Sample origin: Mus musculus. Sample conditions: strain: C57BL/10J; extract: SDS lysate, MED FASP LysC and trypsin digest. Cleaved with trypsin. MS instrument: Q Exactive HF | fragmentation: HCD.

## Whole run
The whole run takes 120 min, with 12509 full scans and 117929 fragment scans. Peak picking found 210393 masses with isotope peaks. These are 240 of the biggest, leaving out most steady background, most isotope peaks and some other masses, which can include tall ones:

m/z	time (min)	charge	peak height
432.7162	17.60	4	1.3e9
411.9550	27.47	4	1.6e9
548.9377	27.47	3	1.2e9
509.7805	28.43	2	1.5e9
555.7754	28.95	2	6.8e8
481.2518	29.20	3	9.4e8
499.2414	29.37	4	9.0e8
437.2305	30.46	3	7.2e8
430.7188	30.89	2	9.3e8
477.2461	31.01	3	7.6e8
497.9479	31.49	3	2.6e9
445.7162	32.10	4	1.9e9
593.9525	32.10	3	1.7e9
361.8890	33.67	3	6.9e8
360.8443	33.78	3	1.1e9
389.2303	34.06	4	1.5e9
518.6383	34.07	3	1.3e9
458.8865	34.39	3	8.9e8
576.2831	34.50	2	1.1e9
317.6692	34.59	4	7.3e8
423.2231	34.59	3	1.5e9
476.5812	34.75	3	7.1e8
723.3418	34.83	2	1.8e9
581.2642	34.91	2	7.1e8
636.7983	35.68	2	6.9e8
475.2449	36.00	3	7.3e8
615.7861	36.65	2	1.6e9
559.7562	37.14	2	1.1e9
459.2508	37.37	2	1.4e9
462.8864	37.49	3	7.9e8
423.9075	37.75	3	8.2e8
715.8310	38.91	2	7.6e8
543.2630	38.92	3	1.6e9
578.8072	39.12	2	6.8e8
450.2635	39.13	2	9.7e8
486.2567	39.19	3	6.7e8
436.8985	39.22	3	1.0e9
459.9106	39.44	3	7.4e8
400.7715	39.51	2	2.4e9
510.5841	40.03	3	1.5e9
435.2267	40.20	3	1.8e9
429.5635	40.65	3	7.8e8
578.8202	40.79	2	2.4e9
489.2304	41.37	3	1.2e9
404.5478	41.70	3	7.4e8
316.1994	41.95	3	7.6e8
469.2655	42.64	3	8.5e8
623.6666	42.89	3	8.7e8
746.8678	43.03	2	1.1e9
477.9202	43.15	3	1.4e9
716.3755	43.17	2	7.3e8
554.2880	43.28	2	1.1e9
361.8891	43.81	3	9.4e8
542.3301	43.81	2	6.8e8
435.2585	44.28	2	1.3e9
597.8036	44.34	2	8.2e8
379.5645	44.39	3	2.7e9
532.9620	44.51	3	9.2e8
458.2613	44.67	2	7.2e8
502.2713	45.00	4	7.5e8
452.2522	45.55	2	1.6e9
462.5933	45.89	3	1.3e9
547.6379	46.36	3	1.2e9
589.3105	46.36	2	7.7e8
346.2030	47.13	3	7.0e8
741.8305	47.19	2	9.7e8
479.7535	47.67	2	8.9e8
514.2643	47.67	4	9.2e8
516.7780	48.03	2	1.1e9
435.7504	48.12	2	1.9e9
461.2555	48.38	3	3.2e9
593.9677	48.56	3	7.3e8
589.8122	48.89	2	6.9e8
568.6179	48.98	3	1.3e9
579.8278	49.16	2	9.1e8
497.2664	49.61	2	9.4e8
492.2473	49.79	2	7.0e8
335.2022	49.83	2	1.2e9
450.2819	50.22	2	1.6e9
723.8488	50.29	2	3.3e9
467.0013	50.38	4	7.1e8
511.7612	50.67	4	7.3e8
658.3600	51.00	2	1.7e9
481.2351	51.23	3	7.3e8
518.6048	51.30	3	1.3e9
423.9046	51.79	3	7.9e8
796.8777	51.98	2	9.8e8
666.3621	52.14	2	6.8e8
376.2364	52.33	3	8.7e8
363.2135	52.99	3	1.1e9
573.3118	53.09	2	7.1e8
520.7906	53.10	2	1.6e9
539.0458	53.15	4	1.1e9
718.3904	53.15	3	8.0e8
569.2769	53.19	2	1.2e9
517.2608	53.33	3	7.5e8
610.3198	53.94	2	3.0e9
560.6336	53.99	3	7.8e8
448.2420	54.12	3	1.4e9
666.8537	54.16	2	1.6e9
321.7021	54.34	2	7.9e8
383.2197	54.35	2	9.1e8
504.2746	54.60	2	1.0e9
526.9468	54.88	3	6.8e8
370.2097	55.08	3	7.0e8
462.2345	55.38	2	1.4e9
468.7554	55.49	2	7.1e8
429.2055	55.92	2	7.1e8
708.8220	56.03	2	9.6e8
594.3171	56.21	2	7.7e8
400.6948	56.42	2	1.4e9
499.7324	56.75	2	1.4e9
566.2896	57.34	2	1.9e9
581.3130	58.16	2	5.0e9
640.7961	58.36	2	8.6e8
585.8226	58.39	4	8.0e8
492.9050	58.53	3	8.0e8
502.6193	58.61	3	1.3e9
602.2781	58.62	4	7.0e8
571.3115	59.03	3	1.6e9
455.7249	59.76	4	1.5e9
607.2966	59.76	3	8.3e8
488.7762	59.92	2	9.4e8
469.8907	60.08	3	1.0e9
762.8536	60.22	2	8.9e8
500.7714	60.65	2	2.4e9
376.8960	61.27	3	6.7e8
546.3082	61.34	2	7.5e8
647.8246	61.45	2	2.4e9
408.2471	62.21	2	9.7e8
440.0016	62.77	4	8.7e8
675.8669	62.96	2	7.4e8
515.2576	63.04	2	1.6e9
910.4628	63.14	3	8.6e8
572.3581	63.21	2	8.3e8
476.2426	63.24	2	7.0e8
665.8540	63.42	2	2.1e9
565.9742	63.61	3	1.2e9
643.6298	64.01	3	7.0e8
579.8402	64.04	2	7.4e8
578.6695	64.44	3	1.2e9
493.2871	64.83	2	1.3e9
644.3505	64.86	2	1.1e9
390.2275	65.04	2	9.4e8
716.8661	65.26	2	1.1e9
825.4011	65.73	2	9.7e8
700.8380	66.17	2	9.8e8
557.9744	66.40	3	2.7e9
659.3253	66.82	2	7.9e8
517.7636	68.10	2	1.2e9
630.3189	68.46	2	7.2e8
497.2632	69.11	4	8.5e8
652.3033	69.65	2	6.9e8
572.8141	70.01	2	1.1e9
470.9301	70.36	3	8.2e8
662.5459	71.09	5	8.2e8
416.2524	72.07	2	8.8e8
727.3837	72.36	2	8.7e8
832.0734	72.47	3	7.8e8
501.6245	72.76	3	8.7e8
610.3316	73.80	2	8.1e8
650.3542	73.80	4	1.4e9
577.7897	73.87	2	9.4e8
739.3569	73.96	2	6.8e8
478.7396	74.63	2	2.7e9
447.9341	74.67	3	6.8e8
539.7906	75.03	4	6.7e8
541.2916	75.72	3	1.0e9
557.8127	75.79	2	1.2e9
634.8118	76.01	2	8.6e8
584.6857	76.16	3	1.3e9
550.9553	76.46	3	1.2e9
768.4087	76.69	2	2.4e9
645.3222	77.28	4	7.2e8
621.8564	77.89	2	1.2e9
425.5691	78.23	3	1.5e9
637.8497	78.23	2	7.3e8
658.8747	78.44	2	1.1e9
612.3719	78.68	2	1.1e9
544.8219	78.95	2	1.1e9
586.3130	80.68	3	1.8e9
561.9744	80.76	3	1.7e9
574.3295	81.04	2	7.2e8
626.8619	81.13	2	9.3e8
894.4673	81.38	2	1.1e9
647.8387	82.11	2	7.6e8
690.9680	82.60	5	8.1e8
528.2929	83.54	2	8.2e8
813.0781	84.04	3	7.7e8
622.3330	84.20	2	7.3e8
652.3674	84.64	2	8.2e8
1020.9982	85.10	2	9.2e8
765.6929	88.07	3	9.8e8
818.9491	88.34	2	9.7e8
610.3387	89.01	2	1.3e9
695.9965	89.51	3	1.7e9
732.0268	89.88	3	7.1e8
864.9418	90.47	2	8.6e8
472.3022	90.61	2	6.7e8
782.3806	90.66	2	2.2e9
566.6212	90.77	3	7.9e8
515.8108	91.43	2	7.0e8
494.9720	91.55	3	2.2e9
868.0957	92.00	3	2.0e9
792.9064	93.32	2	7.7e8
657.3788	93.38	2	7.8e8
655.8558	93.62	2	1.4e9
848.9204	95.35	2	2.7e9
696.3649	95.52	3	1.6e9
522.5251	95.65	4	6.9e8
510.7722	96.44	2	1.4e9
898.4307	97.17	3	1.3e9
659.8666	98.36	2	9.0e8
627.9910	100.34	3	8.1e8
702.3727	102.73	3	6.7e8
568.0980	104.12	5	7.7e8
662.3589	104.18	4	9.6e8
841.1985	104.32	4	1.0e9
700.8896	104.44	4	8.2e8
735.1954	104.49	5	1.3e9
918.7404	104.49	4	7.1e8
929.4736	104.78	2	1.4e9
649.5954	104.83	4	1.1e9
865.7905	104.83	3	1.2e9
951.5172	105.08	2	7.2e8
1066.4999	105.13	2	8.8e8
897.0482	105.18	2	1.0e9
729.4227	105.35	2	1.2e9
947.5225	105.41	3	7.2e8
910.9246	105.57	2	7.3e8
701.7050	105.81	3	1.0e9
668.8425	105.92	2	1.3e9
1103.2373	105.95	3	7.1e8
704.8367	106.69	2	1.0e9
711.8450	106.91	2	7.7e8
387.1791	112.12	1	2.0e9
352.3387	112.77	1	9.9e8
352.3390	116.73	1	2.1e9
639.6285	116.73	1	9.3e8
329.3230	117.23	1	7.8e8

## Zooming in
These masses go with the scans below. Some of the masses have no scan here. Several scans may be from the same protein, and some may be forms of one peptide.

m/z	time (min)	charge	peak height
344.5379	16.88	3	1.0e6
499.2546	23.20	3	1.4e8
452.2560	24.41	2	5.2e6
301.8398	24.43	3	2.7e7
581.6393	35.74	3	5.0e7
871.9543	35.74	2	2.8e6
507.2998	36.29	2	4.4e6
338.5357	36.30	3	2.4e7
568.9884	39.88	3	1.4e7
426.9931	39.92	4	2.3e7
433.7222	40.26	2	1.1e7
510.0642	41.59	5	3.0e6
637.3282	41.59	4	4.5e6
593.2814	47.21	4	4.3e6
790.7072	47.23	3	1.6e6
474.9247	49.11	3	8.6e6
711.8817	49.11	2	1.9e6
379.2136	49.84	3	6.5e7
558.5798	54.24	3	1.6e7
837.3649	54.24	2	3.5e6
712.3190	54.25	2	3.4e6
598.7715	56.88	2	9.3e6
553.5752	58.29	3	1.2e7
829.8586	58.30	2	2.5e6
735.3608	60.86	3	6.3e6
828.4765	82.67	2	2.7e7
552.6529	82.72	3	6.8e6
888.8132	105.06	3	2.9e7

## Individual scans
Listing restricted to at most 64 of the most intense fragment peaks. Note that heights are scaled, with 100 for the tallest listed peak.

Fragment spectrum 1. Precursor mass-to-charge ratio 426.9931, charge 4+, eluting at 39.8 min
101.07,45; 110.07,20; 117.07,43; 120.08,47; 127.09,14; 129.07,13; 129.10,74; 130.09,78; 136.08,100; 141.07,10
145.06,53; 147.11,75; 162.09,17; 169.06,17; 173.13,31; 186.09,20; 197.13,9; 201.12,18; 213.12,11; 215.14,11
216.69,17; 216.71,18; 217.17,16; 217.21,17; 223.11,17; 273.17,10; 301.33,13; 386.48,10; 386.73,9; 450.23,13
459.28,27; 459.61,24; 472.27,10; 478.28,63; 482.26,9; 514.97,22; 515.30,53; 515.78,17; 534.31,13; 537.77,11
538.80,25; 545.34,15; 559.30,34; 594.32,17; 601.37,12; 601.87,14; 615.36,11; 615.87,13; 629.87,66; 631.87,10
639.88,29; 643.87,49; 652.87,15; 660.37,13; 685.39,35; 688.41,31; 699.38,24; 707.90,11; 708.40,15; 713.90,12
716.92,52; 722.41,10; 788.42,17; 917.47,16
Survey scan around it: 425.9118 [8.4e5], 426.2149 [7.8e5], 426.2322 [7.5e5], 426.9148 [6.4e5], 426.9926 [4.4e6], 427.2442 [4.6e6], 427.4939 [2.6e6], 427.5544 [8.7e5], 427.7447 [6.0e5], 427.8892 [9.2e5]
Peak annotations:
m/z 101.07: immonium Q
m/z 117.07: a2
m/z 129.10: y1-H2O
m/z 130.09: y1-NH3
m/z 145.06: b2
m/z 147.11: y1
m/z 478.28: y14+++
m/z 639.88: y12++
m/z 688.41: y13++
m/z 708.40: y14-NH3++
m/z 716.92: y14++
Best candidate: SGQGPGSRAPSPRLPIK
Certainty: 90%
From: WAS/WASL-interacting protein family member 3 (Wipf3, P0C7L0)
Probable co-eluting peptide: YSLEQDIREK, 3+, precursor 427.56. Ions: y4 545.34, y5 660.37, y6 788.42, y7 917.47

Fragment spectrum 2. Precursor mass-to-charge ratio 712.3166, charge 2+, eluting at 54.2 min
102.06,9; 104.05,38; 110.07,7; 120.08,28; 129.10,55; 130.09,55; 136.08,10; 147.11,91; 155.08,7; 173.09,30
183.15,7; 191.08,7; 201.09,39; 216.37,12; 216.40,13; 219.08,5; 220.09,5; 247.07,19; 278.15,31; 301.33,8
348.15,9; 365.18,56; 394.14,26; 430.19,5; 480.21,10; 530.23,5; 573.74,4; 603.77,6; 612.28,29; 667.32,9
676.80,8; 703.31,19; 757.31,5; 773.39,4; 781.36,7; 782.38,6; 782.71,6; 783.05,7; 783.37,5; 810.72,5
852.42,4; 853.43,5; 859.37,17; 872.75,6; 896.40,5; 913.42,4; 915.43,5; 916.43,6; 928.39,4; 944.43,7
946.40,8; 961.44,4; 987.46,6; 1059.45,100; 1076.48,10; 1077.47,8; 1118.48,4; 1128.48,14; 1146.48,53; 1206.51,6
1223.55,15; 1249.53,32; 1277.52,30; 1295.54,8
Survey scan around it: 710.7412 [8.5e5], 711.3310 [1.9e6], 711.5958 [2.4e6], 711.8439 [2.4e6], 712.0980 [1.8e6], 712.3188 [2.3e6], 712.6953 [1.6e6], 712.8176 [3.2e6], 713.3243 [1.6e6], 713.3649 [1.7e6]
Peak annotations:
m/z 102.06: immonium E
m/z 104.05: immonium M
m/z 120.08: immonium F
m/z 129.10: y1-H2O
m/z 130.09: y1-NH3
m/z 136.08: immonium Y
m/z 147.11: y1
m/z 173.09: a2
m/z 191.08: SM-CO internal
m/z 201.09: b2
m/z 219.08: SM internal
m/z 278.15: y2
m/z 348.15: b3
m/z 365.18: y3
m/z 480.21: y4
m/z 530.23: b8++
m/z 573.74: b9++
m/z 603.77: y9-NH3++
m/z 612.28: y9++
m/z 667.32: b5
m/z 676.80: y10++
m/z 703.31: parent-H2O++
m/z 781.36: b6
m/z 896.40: y7-NH3
m/z 913.42: y7
m/z 916.43: a7
m/z 944.43: b7
m/z 1059.45: b8
m/z 1076.48: y8
m/z 1128.48: b9-H2O
m/z 1146.48: b9
m/z 1206.51: y9-NH3
m/z 1223.55: y9
m/z 1249.53: a10
m/z 1277.52: b10
Best candidate: AEFYRNYDSMK
Certainty: 99%
From: Cytochrome c oxidase subunit 6C (Cox6c, Q9CPQ1)

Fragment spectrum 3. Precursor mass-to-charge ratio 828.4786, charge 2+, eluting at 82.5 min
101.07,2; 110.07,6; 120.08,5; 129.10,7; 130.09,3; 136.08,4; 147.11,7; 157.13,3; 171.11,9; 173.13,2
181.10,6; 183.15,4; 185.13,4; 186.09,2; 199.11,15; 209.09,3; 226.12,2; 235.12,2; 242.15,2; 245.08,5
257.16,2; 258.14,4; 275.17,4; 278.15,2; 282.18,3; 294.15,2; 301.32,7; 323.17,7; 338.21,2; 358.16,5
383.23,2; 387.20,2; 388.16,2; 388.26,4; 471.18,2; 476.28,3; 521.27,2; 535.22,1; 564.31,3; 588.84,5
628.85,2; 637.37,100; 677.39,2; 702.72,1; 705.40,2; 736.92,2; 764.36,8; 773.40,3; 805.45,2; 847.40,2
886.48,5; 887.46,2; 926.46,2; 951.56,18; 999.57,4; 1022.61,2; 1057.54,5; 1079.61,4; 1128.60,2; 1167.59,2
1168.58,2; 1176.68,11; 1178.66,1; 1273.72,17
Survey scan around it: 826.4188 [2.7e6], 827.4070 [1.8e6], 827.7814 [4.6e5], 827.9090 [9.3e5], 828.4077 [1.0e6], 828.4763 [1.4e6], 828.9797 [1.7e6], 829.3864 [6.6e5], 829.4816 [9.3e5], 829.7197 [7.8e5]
Peak annotations:
m/z 101.07: immonium Q
m/z 129.10: y1-H2O
m/z 130.09: y1-NH3
m/z 147.11: y1
m/z 157.13: a2
m/z 171.11: PT-CO internal
m/z 181.10: PT-H2O internal
m/z 185.13: b2
m/z 199.11: PT internal
m/z 226.12: PQ internal
m/z 242.15: LQ internal
m/z 257.16: y2-H2O
m/z 258.14: y2-NH3
m/z 275.17: y2
m/z 282.18: b3
m/z 323.17: PPGA internal
m/z 383.23: b4
m/z 388.26: y3
m/z 476.28: y9++
m/z 521.27: PTPPGA internal
m/z 564.31: PGPQAI internal
m/z 588.84: y12++
m/z 628.85: y13-NH3++
m/z 637.37: y13++
m/z 677.39: a8
m/z 705.40: b8
m/z 951.56: y9
m/z 1022.61: y10
m/z 1079.61: y11
m/z 1176.68: y12
m/z 1273.72: y13
Best candidate: ALPTPPGAPGPQAILQK
Certainty: 99%
From: WAS/WASL-interacting protein family member 3 (Wipf3, P0C7L0)

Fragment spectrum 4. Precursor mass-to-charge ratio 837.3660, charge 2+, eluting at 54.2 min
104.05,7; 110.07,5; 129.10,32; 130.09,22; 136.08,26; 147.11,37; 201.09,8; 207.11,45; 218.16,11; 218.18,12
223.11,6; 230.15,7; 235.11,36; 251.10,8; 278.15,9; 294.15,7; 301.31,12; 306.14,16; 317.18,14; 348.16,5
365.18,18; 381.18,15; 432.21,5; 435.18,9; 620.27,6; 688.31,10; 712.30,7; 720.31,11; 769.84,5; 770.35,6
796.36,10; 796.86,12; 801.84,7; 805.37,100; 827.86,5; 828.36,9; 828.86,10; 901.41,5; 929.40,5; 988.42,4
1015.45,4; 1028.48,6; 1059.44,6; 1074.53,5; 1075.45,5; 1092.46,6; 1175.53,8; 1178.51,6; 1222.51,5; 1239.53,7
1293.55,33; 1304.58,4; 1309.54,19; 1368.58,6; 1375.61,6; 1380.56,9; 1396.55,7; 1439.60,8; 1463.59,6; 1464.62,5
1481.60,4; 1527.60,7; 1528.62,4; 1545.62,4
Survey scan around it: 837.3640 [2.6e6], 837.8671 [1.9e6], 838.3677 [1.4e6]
Against scan 2, the neutral mass is about 250.10 Da heavier. The two peak together, so the shorter may have broken off the longer in the ion source. Shared peaks include scan 2's y1. Moved by the same mass, divided by the ion's charge: scan 2's b10 to 1527.60 (b12 here), y10++ to 801.84 (y12++ here).
Peak annotations:
m/z 104.05: immonium M
m/z 129.10: y1-H2O
m/z 130.09: y1-NH3
m/z 136.08: immonium Y
m/z 147.11: y1
m/z 201.09: AE internal
m/z 207.11: a2
m/z 230.15: y2-CH4SO
m/z 235.11: b2
m/z 278.15: a3
m/z 294.15: y2
m/z 306.14: b3
m/z 381.18: y3
m/z 435.18: b4
m/z 620.27: y9++
m/z 688.31: y11-CH4SO++
m/z 720.31: y11++
m/z 769.84: y12-CH4SO++
m/z 770.35: y12-CH4SO++ iso1
m/z 801.84: y12++
m/z 828.36: parent-H2O++
m/z 828.86: parent-NH3++
m/z 901.41: b7
m/z 929.40: y7
m/z 1015.45: b8
m/z 1075.45: y8-NH3
m/z 1092.46: y8
m/z 1175.53: y9-CH4SO
m/z 1178.51: b9
m/z 1222.51: y9-NH3
m/z 1239.53: y9
m/z 1293.55: b10
m/z 1304.58: y10-CH4SO
m/z 1368.58: y10
m/z 1375.61: y11-CH4SO
m/z 1380.56: b11
m/z 1439.60: y11
m/z 1527.60: b12
Best candidate: AYAEFYRNYDSM[Oxidation]K
Certainty: 99%
From: Cytochrome c oxidase subunit 6C (Cox6c, Q9CPQ1)

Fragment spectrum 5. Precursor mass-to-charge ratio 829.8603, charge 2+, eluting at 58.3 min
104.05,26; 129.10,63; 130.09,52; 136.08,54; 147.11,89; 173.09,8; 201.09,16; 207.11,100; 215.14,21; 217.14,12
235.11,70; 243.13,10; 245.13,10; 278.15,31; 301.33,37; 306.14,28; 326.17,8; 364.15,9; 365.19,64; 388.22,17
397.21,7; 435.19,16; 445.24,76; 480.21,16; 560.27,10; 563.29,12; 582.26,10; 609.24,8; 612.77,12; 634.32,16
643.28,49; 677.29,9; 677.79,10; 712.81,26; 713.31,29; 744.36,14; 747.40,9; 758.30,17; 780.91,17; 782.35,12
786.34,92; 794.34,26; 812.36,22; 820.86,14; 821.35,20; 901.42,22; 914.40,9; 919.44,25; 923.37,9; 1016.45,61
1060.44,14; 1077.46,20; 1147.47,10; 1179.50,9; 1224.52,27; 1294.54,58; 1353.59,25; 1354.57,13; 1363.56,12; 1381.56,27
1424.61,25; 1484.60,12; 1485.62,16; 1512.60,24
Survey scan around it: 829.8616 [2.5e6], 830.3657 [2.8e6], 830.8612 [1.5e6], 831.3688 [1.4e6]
Against scan 4, this peptide measures about 15.01 Da lighter. Recurring here: that scan's b2, b3, b4, b7 and y1. Shifted by that mass, divided by the ion's charge: scan 4's b12 to 1512.60, y7 to 914.40, y8 to 1077.46, y9 to 1224.52, y9++ to 612.77.
Peak annotations:
m/z 104.05: immonium M
m/z 129.10: y1-H2O
m/z 130.09: y1-NH3
m/z 136.08: immonium Y
m/z 147.11: y1
m/z 173.09: AE-CO internal
m/z 201.09: AE internal
m/z 207.11: a2
m/z 235.11: b2
m/z 278.15: y2
m/z 306.14: b3
m/z 365.19: y3
m/z 435.19: b4
m/z 480.21: y4
m/z 582.26: b5
m/z 612.77: y9++
m/z 643.28: y5
m/z 677.29: y10++
m/z 677.79: y10++ iso1
m/z 712.81: y11++
m/z 713.31: y11++ iso1
m/z 758.30: y6
m/z 794.34: y12++
m/z 820.86: parent-H2O++
m/z 821.35: parent-NH3++
m/z 901.42: b7
m/z 914.40: y7
m/z 1016.45: b8
m/z 1060.44: y8-NH3
m/z 1077.46: y8
m/z 1179.50: b9
m/z 1224.52: y9
m/z 1294.54: b10
m/z 1353.59: y10
m/z 1363.56: b11-H2O
m/z 1381.56: b11
m/z 1424.61: y11
m/z 1512.60: b12
Best candidate: AYAEFYRN[Deamidated]YDSMK
Certainty: 99%
From: Cytochrome c oxidase subunit 6C (Cox6c, Q9CPQ1)

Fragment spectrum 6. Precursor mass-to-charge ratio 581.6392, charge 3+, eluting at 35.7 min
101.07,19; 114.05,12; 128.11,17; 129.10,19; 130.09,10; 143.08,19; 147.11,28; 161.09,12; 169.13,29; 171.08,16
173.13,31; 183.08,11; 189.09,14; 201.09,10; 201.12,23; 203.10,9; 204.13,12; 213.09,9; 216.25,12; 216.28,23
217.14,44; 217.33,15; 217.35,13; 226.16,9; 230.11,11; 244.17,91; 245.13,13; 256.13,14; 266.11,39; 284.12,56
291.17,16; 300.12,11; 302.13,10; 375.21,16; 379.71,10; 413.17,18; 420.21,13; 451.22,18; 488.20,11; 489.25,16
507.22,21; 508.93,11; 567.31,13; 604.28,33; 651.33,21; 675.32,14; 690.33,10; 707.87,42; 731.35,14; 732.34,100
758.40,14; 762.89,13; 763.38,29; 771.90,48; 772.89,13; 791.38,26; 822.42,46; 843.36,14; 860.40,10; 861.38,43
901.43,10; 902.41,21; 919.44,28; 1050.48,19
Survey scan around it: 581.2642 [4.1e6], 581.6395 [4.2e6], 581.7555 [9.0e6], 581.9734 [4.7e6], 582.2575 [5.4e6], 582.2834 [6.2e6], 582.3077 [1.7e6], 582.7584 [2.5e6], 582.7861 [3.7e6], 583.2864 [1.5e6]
Peak annotations:
m/z 101.07: immonium Q
m/z 129.10: y1-H2O
m/z 130.09: y1-NH3
m/z 147.11: y1
m/z 173.13: a2
m/z 201.12: b2
m/z 256.13: SAP internal
m/z 291.17: y3
m/z 379.71: y7++
m/z 420.21: y4
m/z 651.33: y12++
m/z 707.87: y13++
m/z 758.40: y7
m/z 762.89: y14-H2O++
m/z 763.38: y14-NH3++
m/z 771.90: y14++
m/z 822.42: y15++
Best candidate: VTQINDRSAPQIEGSK
Certainty: 99%
From: WAS/WASL-interacting protein family member 3 (Wipf3, P0C7L0)
Probable co-eluting peptide: IMQTDEEIGK, 2+, precursor 582.29. Ions: y2 204.13, b2 245.13, y6 690.33, y7 791.38, y8 919.44, y9 1050.48

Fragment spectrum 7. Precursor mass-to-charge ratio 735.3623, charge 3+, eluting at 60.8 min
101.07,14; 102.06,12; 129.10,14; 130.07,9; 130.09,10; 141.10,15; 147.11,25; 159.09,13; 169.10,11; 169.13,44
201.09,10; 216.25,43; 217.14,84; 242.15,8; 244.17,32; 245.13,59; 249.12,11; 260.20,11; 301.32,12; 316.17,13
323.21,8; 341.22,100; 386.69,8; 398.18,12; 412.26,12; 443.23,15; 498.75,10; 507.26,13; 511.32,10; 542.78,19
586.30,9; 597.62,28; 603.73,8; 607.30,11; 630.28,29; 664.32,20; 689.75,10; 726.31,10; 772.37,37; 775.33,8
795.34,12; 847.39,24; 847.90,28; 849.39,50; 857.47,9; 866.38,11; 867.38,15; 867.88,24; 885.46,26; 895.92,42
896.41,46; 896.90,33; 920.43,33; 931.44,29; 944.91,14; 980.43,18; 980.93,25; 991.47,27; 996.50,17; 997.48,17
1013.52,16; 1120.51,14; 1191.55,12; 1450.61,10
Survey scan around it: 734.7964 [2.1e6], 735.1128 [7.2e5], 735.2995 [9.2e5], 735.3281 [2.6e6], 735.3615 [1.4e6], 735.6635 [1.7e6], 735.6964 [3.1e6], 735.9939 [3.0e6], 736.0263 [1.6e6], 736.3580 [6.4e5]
Peak annotations:
m/z 101.07: immonium Q
m/z 102.06: immonium E
m/z 129.10: y1-H2O
m/z 130.09: y1-NH3
m/z 147.11: y1
m/z 159.09: immonium W
m/z 260.20: y2
m/z 386.69: b7++
m/z 443.23: b8++
m/z 498.75: b9-NH3++
m/z 507.26: b9++
m/z 542.78: b10++
m/z 586.30: b6
m/z 607.30: b11++
m/z 664.32: y6
m/z 772.37: b7
m/z 849.39: y8
m/z 885.46: b8
m/z 920.43: y9
m/z 991.47: y10
m/z 996.50: b9-NH3
m/z 1013.52: b9
m/z 1120.51: y11
m/z 1191.55: y12
Best candidate: SRTPGSWLQAEAAGQSSDDIK
Certainty: 90%
From: WAS/WASL-interacting protein family member 3 (Wipf3, P0C7L0)

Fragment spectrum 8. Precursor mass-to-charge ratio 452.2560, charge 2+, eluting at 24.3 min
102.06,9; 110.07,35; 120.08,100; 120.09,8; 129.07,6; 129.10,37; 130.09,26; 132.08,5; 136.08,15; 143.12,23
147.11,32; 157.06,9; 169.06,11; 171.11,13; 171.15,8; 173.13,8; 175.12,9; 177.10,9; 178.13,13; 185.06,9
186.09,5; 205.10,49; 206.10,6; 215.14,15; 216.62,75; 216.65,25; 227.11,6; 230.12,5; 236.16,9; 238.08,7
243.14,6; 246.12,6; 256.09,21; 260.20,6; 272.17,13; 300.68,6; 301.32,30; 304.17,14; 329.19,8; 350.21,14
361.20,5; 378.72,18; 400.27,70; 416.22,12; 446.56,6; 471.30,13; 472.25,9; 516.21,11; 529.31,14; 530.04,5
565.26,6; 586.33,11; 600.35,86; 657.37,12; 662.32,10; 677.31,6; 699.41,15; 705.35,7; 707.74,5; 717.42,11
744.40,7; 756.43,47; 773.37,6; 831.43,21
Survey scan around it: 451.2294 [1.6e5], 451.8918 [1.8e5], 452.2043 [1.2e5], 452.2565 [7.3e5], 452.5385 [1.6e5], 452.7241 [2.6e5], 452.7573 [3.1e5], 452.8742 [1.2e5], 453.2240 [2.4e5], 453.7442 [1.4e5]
Peak annotations:
m/z 102.06: immonium E
m/z 120.08: immonium F
m/z 129.10: y1-H2O
m/z 130.09: y1-NH3
m/z 143.12: VA-CO internal
m/z 147.11: y1
m/z 171.11: VA internal
m/z 177.10: a2
m/z 205.10: b2
m/z 300.68: y5++
m/z 304.17: b3
m/z 350.21: y6++
m/z 378.72: y7++
m/z 400.27: y3
m/z 529.31: y4
m/z 600.35: y5
m/z 699.41: y6
m/z 756.43: y7
Best candidate: FGVAEPRK
Certainty: 99%
From: Cytochrome c oxidase subunit 6C (Cox6c, Q9CPQ1)

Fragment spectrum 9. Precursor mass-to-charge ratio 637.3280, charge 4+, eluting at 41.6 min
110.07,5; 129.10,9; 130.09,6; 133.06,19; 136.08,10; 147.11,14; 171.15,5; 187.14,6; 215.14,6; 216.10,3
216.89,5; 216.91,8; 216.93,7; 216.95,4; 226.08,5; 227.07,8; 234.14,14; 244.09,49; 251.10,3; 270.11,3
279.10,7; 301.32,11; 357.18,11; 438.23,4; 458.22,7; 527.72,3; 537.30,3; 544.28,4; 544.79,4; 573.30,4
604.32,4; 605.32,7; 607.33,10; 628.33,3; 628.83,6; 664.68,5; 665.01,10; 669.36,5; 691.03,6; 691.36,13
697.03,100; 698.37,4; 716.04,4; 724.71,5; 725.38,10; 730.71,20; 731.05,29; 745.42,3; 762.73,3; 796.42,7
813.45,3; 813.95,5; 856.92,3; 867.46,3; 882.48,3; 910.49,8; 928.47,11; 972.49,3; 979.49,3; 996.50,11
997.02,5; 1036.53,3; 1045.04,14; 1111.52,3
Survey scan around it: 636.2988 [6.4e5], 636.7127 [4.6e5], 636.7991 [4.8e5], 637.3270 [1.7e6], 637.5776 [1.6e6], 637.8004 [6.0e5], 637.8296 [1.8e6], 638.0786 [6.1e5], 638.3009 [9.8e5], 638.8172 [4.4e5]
Peak annotations:
m/z 110.07: immonium H
m/z 129.10: y1-H2O
m/z 130.09: y1-NH3
m/z 147.11: y1
m/z 187.14: LT-CO internal
m/z 215.14: LT internal
m/z 216.10: a2
m/z 226.08: b2-H2O
m/z 227.07: b2-NH3
m/z 234.14: y2
m/z 244.09: b2
m/z 270.11: PGD internal
m/z 357.18: b3
m/z 458.22: b4
m/z 607.33: y16+++
m/z 664.68: y18+++
m/z 665.01: y18+++ iso1
m/z 697.03: y19+++
m/z 730.71: y20+++
m/z 731.05: y20+++ iso1
m/z 813.45: y14++
m/z 813.95: y14++ iso1
m/z 910.49: y16++
m/z 996.50: y18++
m/z 1036.53: y19-NH3++
m/z 1045.04: y19++
Best candidate: DQLTPGDGHHVNRVFRPGLSESK
Certainty: 90%
From: Heat shock 70 kDa protein 13 (Hspa13, Q8BM72)
Probable co-eluting peptide: YDEAASYIQSK, 2+, precursor 637.80. Ions: b2 279.10, y6 725.38, y7 796.42, y8 867.46, y10 1111.52

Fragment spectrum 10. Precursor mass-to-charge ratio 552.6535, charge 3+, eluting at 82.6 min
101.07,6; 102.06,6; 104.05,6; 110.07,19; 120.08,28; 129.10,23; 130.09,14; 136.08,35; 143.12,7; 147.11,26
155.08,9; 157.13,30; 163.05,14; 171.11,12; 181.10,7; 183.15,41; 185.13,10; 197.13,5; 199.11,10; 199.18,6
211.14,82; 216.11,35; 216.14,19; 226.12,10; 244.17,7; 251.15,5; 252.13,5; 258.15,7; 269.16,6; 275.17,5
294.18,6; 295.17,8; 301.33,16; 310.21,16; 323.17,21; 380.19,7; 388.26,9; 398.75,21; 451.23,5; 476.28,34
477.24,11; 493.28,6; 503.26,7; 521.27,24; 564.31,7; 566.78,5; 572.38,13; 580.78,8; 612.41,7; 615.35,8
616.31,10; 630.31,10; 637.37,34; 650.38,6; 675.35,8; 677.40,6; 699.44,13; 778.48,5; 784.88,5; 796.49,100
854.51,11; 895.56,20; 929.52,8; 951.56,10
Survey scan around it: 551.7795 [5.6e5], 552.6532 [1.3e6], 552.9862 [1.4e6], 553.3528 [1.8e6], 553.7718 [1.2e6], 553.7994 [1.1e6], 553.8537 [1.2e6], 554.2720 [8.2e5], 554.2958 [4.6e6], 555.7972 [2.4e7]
Same neutral mass as scan 3, at another charge and at about the same time. The peaks in common include that scan's b2, y1, y2, y3, y9, y9++ and y13++.
Peak annotations:
m/z 101.07: immonium Q
m/z 129.10: y1-H2O
m/z 130.09: y1-NH3
m/z 147.11: y1
m/z 157.13: a2
m/z 185.13: b2
m/z 226.12: PGA internal
m/z 252.13: PPG internal
m/z 258.15: y2-NH3
m/z 275.17: y2
m/z 323.17: PPGA internal
m/z 380.19: PGPQ internal
m/z 388.26: y3
m/z 451.23: PGPQA internal
m/z 476.28: y9++
m/z 521.27: PTPPGA internal
m/z 564.31: PGPQAI internal
m/z 572.38: y5
m/z 637.37: y13++
m/z 854.51: y8
m/z 951.56: y9
Best candidate: ALPTPPGAPGPQAILQK
Certainty: 99%
From: WAS/WASL-interacting protein family member 3 (Wipf3, P0C7L0)

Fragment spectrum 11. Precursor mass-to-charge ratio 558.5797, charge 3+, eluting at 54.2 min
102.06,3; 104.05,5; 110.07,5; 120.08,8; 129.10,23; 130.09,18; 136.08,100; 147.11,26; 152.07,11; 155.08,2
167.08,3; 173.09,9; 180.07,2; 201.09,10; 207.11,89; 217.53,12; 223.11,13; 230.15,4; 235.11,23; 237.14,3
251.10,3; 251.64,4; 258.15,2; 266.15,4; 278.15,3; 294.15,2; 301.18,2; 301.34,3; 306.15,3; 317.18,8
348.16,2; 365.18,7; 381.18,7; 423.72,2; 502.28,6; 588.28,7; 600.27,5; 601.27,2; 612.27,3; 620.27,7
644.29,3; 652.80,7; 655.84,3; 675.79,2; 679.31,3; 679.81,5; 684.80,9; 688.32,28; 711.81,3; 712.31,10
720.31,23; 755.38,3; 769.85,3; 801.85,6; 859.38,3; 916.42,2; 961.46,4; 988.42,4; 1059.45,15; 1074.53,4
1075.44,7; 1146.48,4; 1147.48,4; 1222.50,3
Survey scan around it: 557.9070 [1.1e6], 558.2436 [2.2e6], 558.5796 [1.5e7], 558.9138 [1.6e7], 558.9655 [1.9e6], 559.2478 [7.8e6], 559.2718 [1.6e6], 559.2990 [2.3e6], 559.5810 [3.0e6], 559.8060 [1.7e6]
The same neutral mass as scan 4, in a different charge state and at about the same time. Recurring here: scan 4's b2, b3, y1, y2, y3, y9++, y11++ and y12++.
Peak annotations:
m/z 102.06: immonium E
m/z 104.05: immonium M
m/z 120.08: immonium F
m/z 129.10: y1-H2O
m/z 130.09: y1-NH3
m/z 136.08: immonium Y
m/z 147.11: y1
m/z 173.09: AE-CO internal
m/z 201.09: AE internal
m/z 207.11: a2
m/z 230.15: y2-CH4SO
m/z 235.11: b2
m/z 278.15: a3
m/z 294.15: y2
m/z 306.15: b3
m/z 317.18: y3-CH4SO
m/z 348.16: AEF internal
m/z 381.18: y3
m/z 588.28: y9-CH4SO++
m/z 620.27: y9++
m/z 652.80: y10-CH4SO++
m/z 675.79: y10-H2O++
m/z 684.80: y10++
m/z 688.32: y11-CH4SO++
m/z 711.81: y11-NH3++
m/z 720.31: y11++
m/z 769.85: y12-CH4SO++
m/z 801.85: y12++
Best candidate: AYAEFYRNYDSM[Oxidation]K
Certainty: 99%
From: Cytochrome c oxidase subunit 6C (Cox6c, Q9CPQ1)

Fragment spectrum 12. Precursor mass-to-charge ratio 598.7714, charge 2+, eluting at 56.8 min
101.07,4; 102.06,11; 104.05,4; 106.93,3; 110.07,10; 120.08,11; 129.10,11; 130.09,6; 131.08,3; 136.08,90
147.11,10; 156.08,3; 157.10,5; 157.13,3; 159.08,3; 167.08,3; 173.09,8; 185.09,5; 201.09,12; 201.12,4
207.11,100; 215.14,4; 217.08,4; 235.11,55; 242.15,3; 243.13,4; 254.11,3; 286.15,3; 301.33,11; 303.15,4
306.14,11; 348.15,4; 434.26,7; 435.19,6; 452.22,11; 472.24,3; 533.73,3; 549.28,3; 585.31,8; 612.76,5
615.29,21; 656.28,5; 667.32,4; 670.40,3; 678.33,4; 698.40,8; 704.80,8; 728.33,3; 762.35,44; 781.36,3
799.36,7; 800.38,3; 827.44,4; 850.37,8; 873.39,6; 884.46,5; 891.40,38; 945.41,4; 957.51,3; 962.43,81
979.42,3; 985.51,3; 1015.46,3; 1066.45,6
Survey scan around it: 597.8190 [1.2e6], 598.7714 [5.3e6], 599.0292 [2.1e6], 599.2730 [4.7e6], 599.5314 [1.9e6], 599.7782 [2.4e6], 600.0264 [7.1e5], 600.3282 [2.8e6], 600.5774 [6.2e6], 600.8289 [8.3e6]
Against scan 5, the neutral mass is about 462.18 Da lighter. Shared peaks include that scan's b2 and b3. Shifted by that mass: that scan's y7 to 452.22 (y3 here), y8 to 615.29 (y4 here), y9 to 762.35 (y5 here), y10 to 891.40 (y6 here), y11 to 962.43 (y7 here).
Peak annotations:
m/z 102.06: immonium E
m/z 120.08: immonium F
m/z 136.08: immonium Y
m/z 173.09: AE-CO internal
m/z 201.09: AE internal
m/z 207.11: a2
m/z 235.11: b2
m/z 306.14: b3
m/z 348.15: AEF internal
m/z 452.22: y3
m/z 615.29: y4
m/z 762.35: y5
m/z 873.39: y6-H2O
m/z 891.40: y6
m/z 945.41: y7-NH3
m/z 962.43: y7
m/z 1015.46: b8
Best candidate: AYAEFYRNY
Certainty: 99%
From: Cytochrome c oxidase subunit 6C (Cox6c, Q9CPQ1)

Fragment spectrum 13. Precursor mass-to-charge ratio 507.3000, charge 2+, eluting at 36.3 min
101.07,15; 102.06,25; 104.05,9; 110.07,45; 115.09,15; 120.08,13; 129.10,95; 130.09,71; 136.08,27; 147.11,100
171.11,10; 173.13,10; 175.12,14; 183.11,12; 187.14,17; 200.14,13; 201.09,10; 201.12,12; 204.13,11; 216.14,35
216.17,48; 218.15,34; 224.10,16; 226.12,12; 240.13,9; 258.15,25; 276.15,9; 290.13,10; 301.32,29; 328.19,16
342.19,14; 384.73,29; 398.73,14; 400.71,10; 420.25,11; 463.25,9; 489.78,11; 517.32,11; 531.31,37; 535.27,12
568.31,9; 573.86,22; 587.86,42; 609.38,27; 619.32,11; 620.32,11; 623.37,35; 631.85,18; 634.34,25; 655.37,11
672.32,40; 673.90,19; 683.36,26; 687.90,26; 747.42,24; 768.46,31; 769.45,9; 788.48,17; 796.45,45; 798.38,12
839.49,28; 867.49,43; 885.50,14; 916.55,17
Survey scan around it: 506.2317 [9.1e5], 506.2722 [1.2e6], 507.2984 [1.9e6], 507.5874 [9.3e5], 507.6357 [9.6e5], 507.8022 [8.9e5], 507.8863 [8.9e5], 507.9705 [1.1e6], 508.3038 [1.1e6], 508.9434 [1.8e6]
Peak annotations:
m/z 101.07: immonium Q
m/z 104.05: immonium M
m/z 129.10: y1-H2O
m/z 130.09: y1-NH3
m/z 147.11: y1
m/z 200.14: y2-H2O
m/z 201.12: y2-NH3
m/z 218.15: y2
m/z 226.12: b2
m/z 342.19: b6++
m/z 398.73: b7++
m/z 655.37: a6
m/z 683.36: b6
m/z 768.46: a7
m/z 788.48: y7
m/z 796.45: b7
m/z 839.49: a8
m/z 867.49: b8
m/z 916.55: y8
Best candidate: PQMRGLLAK
Certainty: 98%
From: Cytochrome c oxidase subunit 6C (Cox6c, Q9CPQ1)

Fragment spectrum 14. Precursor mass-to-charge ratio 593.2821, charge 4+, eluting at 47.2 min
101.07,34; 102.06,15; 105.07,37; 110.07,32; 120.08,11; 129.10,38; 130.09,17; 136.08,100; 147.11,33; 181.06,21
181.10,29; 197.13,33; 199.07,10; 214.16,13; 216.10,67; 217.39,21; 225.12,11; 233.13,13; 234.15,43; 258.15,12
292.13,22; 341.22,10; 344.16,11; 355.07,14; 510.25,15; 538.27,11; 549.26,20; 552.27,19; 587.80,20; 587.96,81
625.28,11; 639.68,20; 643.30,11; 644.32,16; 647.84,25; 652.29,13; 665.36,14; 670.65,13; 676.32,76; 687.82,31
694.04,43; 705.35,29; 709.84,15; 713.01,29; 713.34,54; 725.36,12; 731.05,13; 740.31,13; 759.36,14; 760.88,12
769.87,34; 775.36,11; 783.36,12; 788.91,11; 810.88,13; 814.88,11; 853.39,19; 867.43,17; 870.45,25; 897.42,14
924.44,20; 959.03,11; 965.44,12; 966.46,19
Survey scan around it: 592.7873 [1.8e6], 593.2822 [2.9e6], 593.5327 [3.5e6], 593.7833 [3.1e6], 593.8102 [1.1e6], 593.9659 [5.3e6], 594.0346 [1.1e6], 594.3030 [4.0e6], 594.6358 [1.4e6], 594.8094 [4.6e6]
Peak annotations:
m/z 101.07: immonium Q
m/z 102.06: immonium E
m/z 110.07: immonium H
m/z 120.08: immonium F
m/z 129.10: y1-H2O
m/z 130.09: y1-NH3
m/z 147.11: y1
m/z 199.07: b2-NH3
m/z 216.10: b2
m/z 234.15: y2
m/z 344.16: b3
m/z 510.25: y4
m/z 625.28: y5
m/z 643.30: y12-H2O++
m/z 652.29: y12++
m/z 676.32: y19+++
m/z 740.31: y6
m/z 759.36: b15++
m/z 853.39: y7
m/z 924.44: y8
m/z 965.44: y18++
Best candidate: SQQPGGQLRN[Deamidated]GGQHAIDDFESK
Certainty: 95%
From: WAS/WASL-interacting protein family member 3 (Wipf3, P0C7L0)

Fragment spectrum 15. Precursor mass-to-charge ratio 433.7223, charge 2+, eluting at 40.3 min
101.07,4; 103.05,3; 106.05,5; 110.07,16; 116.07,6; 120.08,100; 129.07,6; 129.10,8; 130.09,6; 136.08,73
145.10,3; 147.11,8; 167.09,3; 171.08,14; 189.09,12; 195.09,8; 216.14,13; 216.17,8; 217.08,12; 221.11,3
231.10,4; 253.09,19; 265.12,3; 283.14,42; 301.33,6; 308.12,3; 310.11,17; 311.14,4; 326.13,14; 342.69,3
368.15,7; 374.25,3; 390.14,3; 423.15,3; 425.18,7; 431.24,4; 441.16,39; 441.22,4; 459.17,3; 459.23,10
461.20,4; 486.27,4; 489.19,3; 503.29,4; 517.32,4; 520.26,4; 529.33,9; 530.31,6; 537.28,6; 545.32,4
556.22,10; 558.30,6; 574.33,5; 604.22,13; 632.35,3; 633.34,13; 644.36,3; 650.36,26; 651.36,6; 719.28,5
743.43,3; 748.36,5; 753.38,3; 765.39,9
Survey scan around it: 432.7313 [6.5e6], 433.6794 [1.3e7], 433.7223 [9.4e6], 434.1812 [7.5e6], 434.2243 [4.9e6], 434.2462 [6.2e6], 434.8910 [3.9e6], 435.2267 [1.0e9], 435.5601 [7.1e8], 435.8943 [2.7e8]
Peak annotations:
m/z 120.08: immonium F
m/z 129.10: y1-H2O
m/z 130.09: y1-NH3
m/z 147.11: y1
m/z 189.09: a2
m/z 217.08: b2
m/z 374.25: y3
m/z 486.27: y4-NH3
m/z 503.29: y4
m/z 632.35: y5-H2O
m/z 633.34: y5-NH3
m/z 650.36: y5
m/z 748.36: y6-NH3
m/z 765.39: y6
Best candidate: TDFERAK
Certainty: 99%
From: Unconventional myosin-IXb (Myo9b, Q9QY06)

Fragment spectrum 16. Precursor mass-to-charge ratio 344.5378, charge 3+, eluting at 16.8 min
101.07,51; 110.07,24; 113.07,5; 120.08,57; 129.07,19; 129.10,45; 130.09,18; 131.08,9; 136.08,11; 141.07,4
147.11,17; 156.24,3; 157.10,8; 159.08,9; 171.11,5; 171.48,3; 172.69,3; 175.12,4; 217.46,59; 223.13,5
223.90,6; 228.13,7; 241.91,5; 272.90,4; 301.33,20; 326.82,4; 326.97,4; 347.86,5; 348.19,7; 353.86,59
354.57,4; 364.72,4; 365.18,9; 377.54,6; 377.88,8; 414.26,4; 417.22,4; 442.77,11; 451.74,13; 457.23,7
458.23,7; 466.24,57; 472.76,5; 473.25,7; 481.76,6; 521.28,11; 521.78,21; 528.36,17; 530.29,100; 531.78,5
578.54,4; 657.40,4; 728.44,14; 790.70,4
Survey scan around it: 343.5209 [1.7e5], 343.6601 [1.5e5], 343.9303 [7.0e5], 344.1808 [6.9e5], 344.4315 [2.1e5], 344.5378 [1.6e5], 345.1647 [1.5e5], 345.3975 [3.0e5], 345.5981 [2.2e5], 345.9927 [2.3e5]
Compared with scan 8, the neutral mass is about 128.09 Da heavier. The peaks in common include scan 8's y1. Shifted by that mass, divided by the ion's charge: that scan's y3 to 528.36 (y4 here), y4 to 657.40 (y5 here), y5 to 728.44 (y6 here), y5++ to 364.72 (y6++ here), y6++ to 414.26 (y7++ here).
Peak annotations:
m/z 120.08: immonium F
m/z 129.10: y1-H2O
m/z 130.09: y1-NH3
m/z 147.11: y1
m/z 364.72: y6++
m/z 414.26: y7++
m/z 442.77: y8++
m/z 528.36: y4
m/z 657.40: y5
m/z 728.44: y6
Best candidate: FGVAEPRKK
Certainty: 99%
From: Cytochrome c oxidase subunit 6C (Cox6c, Q9CPQ1)

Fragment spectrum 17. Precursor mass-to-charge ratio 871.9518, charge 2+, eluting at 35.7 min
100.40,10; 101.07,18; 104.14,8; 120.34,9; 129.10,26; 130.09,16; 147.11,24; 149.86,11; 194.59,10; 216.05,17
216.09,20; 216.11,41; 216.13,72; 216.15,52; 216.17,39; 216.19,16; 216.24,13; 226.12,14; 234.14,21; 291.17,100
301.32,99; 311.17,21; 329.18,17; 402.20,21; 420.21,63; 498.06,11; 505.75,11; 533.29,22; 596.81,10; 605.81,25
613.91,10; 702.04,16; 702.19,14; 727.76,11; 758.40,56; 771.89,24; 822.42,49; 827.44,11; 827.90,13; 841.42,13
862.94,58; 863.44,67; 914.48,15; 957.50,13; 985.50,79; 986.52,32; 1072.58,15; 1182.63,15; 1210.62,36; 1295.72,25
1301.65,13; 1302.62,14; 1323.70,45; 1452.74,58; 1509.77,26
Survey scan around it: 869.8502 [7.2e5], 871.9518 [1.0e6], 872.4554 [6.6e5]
Same neutral mass as scan 6, in a different charge state and at about the same time. Shared peaks include that scan's y1, y3, y4, y7, y14++ and y15++.
Peak annotations:
m/z 101.07: immonium Q
m/z 129.10: y1-H2O
m/z 130.09: y1-NH3
m/z 147.11: y1
m/z 216.13: y2-H2O
m/z 226.12: PQ internal
m/z 234.14: y2
m/z 291.17: y3
m/z 311.17: b3-H2O
m/z 329.18: b3
m/z 402.20: y4-H2O
m/z 420.21: y4
m/z 533.29: y5
m/z 596.81: b11-H2O++
m/z 605.81: b11++
m/z 758.40: y7
m/z 771.89: y14++
m/z 822.42: y15++
m/z 827.44: b7
m/z 862.94: parent-H2O++
m/z 863.44: parent-NH3++
m/z 914.48: b8
m/z 985.50: b9
m/z 1072.58: y10
m/z 1182.63: a11
m/z 1210.62: b11
m/z 1301.65: y12
m/z 1323.70: b12
m/z 1452.74: b13
m/z 1509.77: b14
Best candidate: VTQINDRSAPQIEGSK
Certainty: 99%
From: WAS/WASL-interacting protein family member 3 (Wipf3, P0C7L0)

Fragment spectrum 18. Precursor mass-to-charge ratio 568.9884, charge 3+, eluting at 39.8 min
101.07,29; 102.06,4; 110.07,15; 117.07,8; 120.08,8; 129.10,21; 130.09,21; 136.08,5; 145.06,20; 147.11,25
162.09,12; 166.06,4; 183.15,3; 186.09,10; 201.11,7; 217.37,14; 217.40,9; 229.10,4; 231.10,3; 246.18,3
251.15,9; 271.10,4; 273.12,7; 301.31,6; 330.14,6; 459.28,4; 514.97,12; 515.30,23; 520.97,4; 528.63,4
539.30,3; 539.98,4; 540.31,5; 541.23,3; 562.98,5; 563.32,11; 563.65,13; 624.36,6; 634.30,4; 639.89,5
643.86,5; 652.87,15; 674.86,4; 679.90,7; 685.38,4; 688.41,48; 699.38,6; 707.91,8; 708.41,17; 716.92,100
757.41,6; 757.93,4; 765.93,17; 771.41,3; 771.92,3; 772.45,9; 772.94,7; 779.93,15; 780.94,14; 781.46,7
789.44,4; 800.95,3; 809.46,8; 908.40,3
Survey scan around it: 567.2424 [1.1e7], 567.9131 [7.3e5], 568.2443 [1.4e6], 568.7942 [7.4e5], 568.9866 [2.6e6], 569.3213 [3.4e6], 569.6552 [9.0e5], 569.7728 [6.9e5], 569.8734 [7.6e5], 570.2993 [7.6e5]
Same neutral mass as scan 1, in a different charge state and at about the same time. Recurring here: scan 1's b2, y1, y12++, y13++ and y14++.
Peak annotations:
m/z 101.07: immonium Q
m/z 117.07: a2
m/z 129.10: y1-H2O
m/z 130.09: y1-NH3
m/z 145.06: b2
m/z 147.11: y1
m/z 186.09: GQ internal
m/z 273.12: b3
m/z 330.14: b4
m/z 520.97: y15+++
m/z 539.98: y16+++
m/z 540.31: y16+++ iso1
m/z 562.98: parent-H2O+++
m/z 563.32: parent-NH3+++
m/z 563.65: parent-NH3+++ iso1
m/z 639.89: y12++
m/z 674.86: b14++
m/z 679.90: y13-NH3++
m/z 688.41: y13++
m/z 708.41: y14-NH3++
m/z 716.92: y14++
m/z 771.41: b16-NH3++
m/z 771.92: b16-NH3++ iso1
m/z 779.93: b16++
m/z 800.95: y16-NH3++
m/z 809.46: y16++
Best candidate: SGQGPGSRAPSPRLPIK
Certainty: 90%
From: WAS/WASL-interacting protein family member 3 (Wipf3, P0C7L0)

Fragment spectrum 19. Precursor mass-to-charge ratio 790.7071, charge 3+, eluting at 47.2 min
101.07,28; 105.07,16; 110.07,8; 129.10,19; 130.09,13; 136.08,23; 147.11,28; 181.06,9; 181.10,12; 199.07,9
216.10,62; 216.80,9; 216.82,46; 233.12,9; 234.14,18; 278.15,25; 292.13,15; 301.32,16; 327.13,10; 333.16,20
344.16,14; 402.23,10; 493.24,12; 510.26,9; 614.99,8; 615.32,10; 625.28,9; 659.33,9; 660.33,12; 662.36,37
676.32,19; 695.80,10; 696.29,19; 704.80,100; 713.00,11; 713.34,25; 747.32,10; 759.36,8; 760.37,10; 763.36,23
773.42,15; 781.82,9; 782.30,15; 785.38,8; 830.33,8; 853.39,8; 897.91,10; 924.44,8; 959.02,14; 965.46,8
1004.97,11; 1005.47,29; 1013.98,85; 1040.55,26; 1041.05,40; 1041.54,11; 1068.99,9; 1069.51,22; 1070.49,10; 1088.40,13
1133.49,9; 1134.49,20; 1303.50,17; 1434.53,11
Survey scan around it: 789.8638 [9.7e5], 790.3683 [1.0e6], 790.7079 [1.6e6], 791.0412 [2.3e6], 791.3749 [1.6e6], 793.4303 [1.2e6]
The same neutral mass as scan 14, at another charge and at about the same time. Recurring here: scan 14's b15++, y1, y2, y4, y5, y7, y18++ and y19+++.
Peak annotations:
m/z 101.07: immonium Q
m/z 110.07: immonium H
m/z 129.10: y1-H2O
m/z 130.09: y1-NH3
m/z 147.11: y1
m/z 199.07: b2-NH3
m/z 216.10: b2
m/z 234.14: y2
m/z 327.13: b3-NH3
m/z 344.16: b3
m/z 510.26: y4
m/z 625.28: y5
m/z 676.32: y19+++
m/z 759.36: b15++
m/z 853.39: y7
m/z 965.46: y18++
m/z 1005.47: y19-NH3++
m/z 1013.98: y19++
m/z 1068.99: b20++
m/z 1069.51: y20-NH3++
Best candidate: SQQPGGQLRN[Deamidated]GGQHAIDDFESK
Certainty: 85%
From: WAS/WASL-interacting protein family member 3 (Wipf3, P0C7L0)

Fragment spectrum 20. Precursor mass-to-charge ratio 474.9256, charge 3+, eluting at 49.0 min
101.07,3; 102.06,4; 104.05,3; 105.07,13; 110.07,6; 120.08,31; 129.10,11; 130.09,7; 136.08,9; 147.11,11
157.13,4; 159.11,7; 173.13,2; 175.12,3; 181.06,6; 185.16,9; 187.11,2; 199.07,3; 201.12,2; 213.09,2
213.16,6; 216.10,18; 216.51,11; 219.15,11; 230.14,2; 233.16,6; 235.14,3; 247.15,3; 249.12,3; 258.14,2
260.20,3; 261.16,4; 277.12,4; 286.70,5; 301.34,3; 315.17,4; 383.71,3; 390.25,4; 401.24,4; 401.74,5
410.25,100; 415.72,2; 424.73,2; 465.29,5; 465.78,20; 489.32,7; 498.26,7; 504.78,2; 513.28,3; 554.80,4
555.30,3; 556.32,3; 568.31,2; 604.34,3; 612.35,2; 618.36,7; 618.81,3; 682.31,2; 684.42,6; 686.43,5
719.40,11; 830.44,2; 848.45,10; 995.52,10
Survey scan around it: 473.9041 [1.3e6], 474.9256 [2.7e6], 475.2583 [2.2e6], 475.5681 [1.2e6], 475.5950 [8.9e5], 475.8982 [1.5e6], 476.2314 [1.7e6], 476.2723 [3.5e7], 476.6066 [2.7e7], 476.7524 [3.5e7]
Peak annotations:
m/z 101.07: immonium Q
m/z 102.06: immonium E
m/z 120.08: immonium F
m/z 129.10: y1-H2O
m/z 130.09: y1-NH3
m/z 147.11: y1
m/z 159.11: VS-CO internal
m/z 185.16: VL-CO internal
m/z 187.11: VS internal
m/z 199.07: b2-NH3
m/z 213.16: VL internal
m/z 216.10: b2
m/z 233.16: LF-CO internal
m/z 249.12: FE-CO internal
m/z 261.16: LF internal
m/z 277.12: FE internal
m/z 315.17: b3
m/z 390.25: y3
m/z 415.72: y7-H2O++
m/z 424.73: y7++
m/z 498.26: y8++
m/z 554.80: y9++
m/z 604.34: y10++
m/z 618.36: y5
m/z 719.40: y6
m/z 830.44: y7-H2O
m/z 848.45: y7
m/z 995.52: y8
Best candidate: SQVLFETEVSRK
Certainty: 99%
From: Heat shock 70 kDa protein 13 (Hspa13, Q8BM72)

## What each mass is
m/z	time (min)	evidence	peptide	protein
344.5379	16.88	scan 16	FGVAEPRKK	Cox6c
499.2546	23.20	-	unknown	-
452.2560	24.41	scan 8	FGVAEPRK	Cox6c
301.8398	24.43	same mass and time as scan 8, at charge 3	FGVAEPRK	Cox6c
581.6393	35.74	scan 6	VTQINDRSAPQIEGSK	Wipf3
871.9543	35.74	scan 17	VTQINDRSAPQIEGSK	Wipf3
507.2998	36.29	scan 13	PQMRGLLAK	Cox6c
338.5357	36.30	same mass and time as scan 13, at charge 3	PQMRGLLAK	Cox6c
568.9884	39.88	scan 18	SGQGPGSRAPSPRLPIK	Wipf3
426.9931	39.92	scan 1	SGQGPGSRAPSPRLPIK	Wipf3
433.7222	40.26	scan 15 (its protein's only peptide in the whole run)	TDFERAK	Myo9b (rests on one peptide)
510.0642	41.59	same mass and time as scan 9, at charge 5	DQLTPGDGHHVNRVFRPGLSESK	Hspa13
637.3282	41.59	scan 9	DQLTPGDGHHVNRVFRPGLSESK	Hspa13
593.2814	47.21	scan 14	SQQPGGQLRN[Deamidated]GGQHAIDDFESK	Wipf3
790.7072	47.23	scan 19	SQQPGGQLRN[Deamidated]GGQHAIDDFESK	Wipf3
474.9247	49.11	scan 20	SQVLFETEVSRK	Hspa13
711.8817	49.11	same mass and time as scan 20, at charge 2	SQVLFETEVSRK	Hspa13
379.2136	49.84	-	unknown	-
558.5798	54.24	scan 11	AYAEFYRNYDSM[Oxidation]K	Cox6c
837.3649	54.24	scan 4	AYAEFYRNYDSM[Oxidation]K	Cox6c
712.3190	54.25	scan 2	AEFYRNYDSMK	Cox6c
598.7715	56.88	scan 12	AYAEFYRNY	Cox6c
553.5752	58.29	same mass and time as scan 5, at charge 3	AYAEFYRN[Deamidated]YDSMK	Cox6c
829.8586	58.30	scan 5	AYAEFYRN[Deamidated]YDSMK	Cox6c
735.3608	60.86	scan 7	SRTPGSWLQAEAAGQSSDDIK	Wipf3
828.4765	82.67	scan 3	ALPTPPGAPGPQAILQK	Wipf3
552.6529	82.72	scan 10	ALPTPPGAPGPQAILQK	Wipf3
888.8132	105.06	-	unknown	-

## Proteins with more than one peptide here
- Scans 1, 3, 6, 7, 10, 14, 17, 18 and 19: 5 peptides of WAS/WASL-interacting protein family member 3 (Wipf3, P0C7L0). These scans cover residues 73-88, 134-150, 354-370, 401-422 and 451-471 of its 485 residues.
- Scans 2, 4, 5, 8, 11, 12, 13 and 16: 6 peptides of Cytochrome c oxidase subunit 6C (Cox6c, Q9CPQ1). These scans cover residues 10-18 and 40-61 of its 76 residues.
- Scans 9 and 20: 2 peptides of Heat shock 70 kDa protein 13 (Hspa13, Q8BM72). These scans cover residues 331-353 and 357-368 of its 471 residues.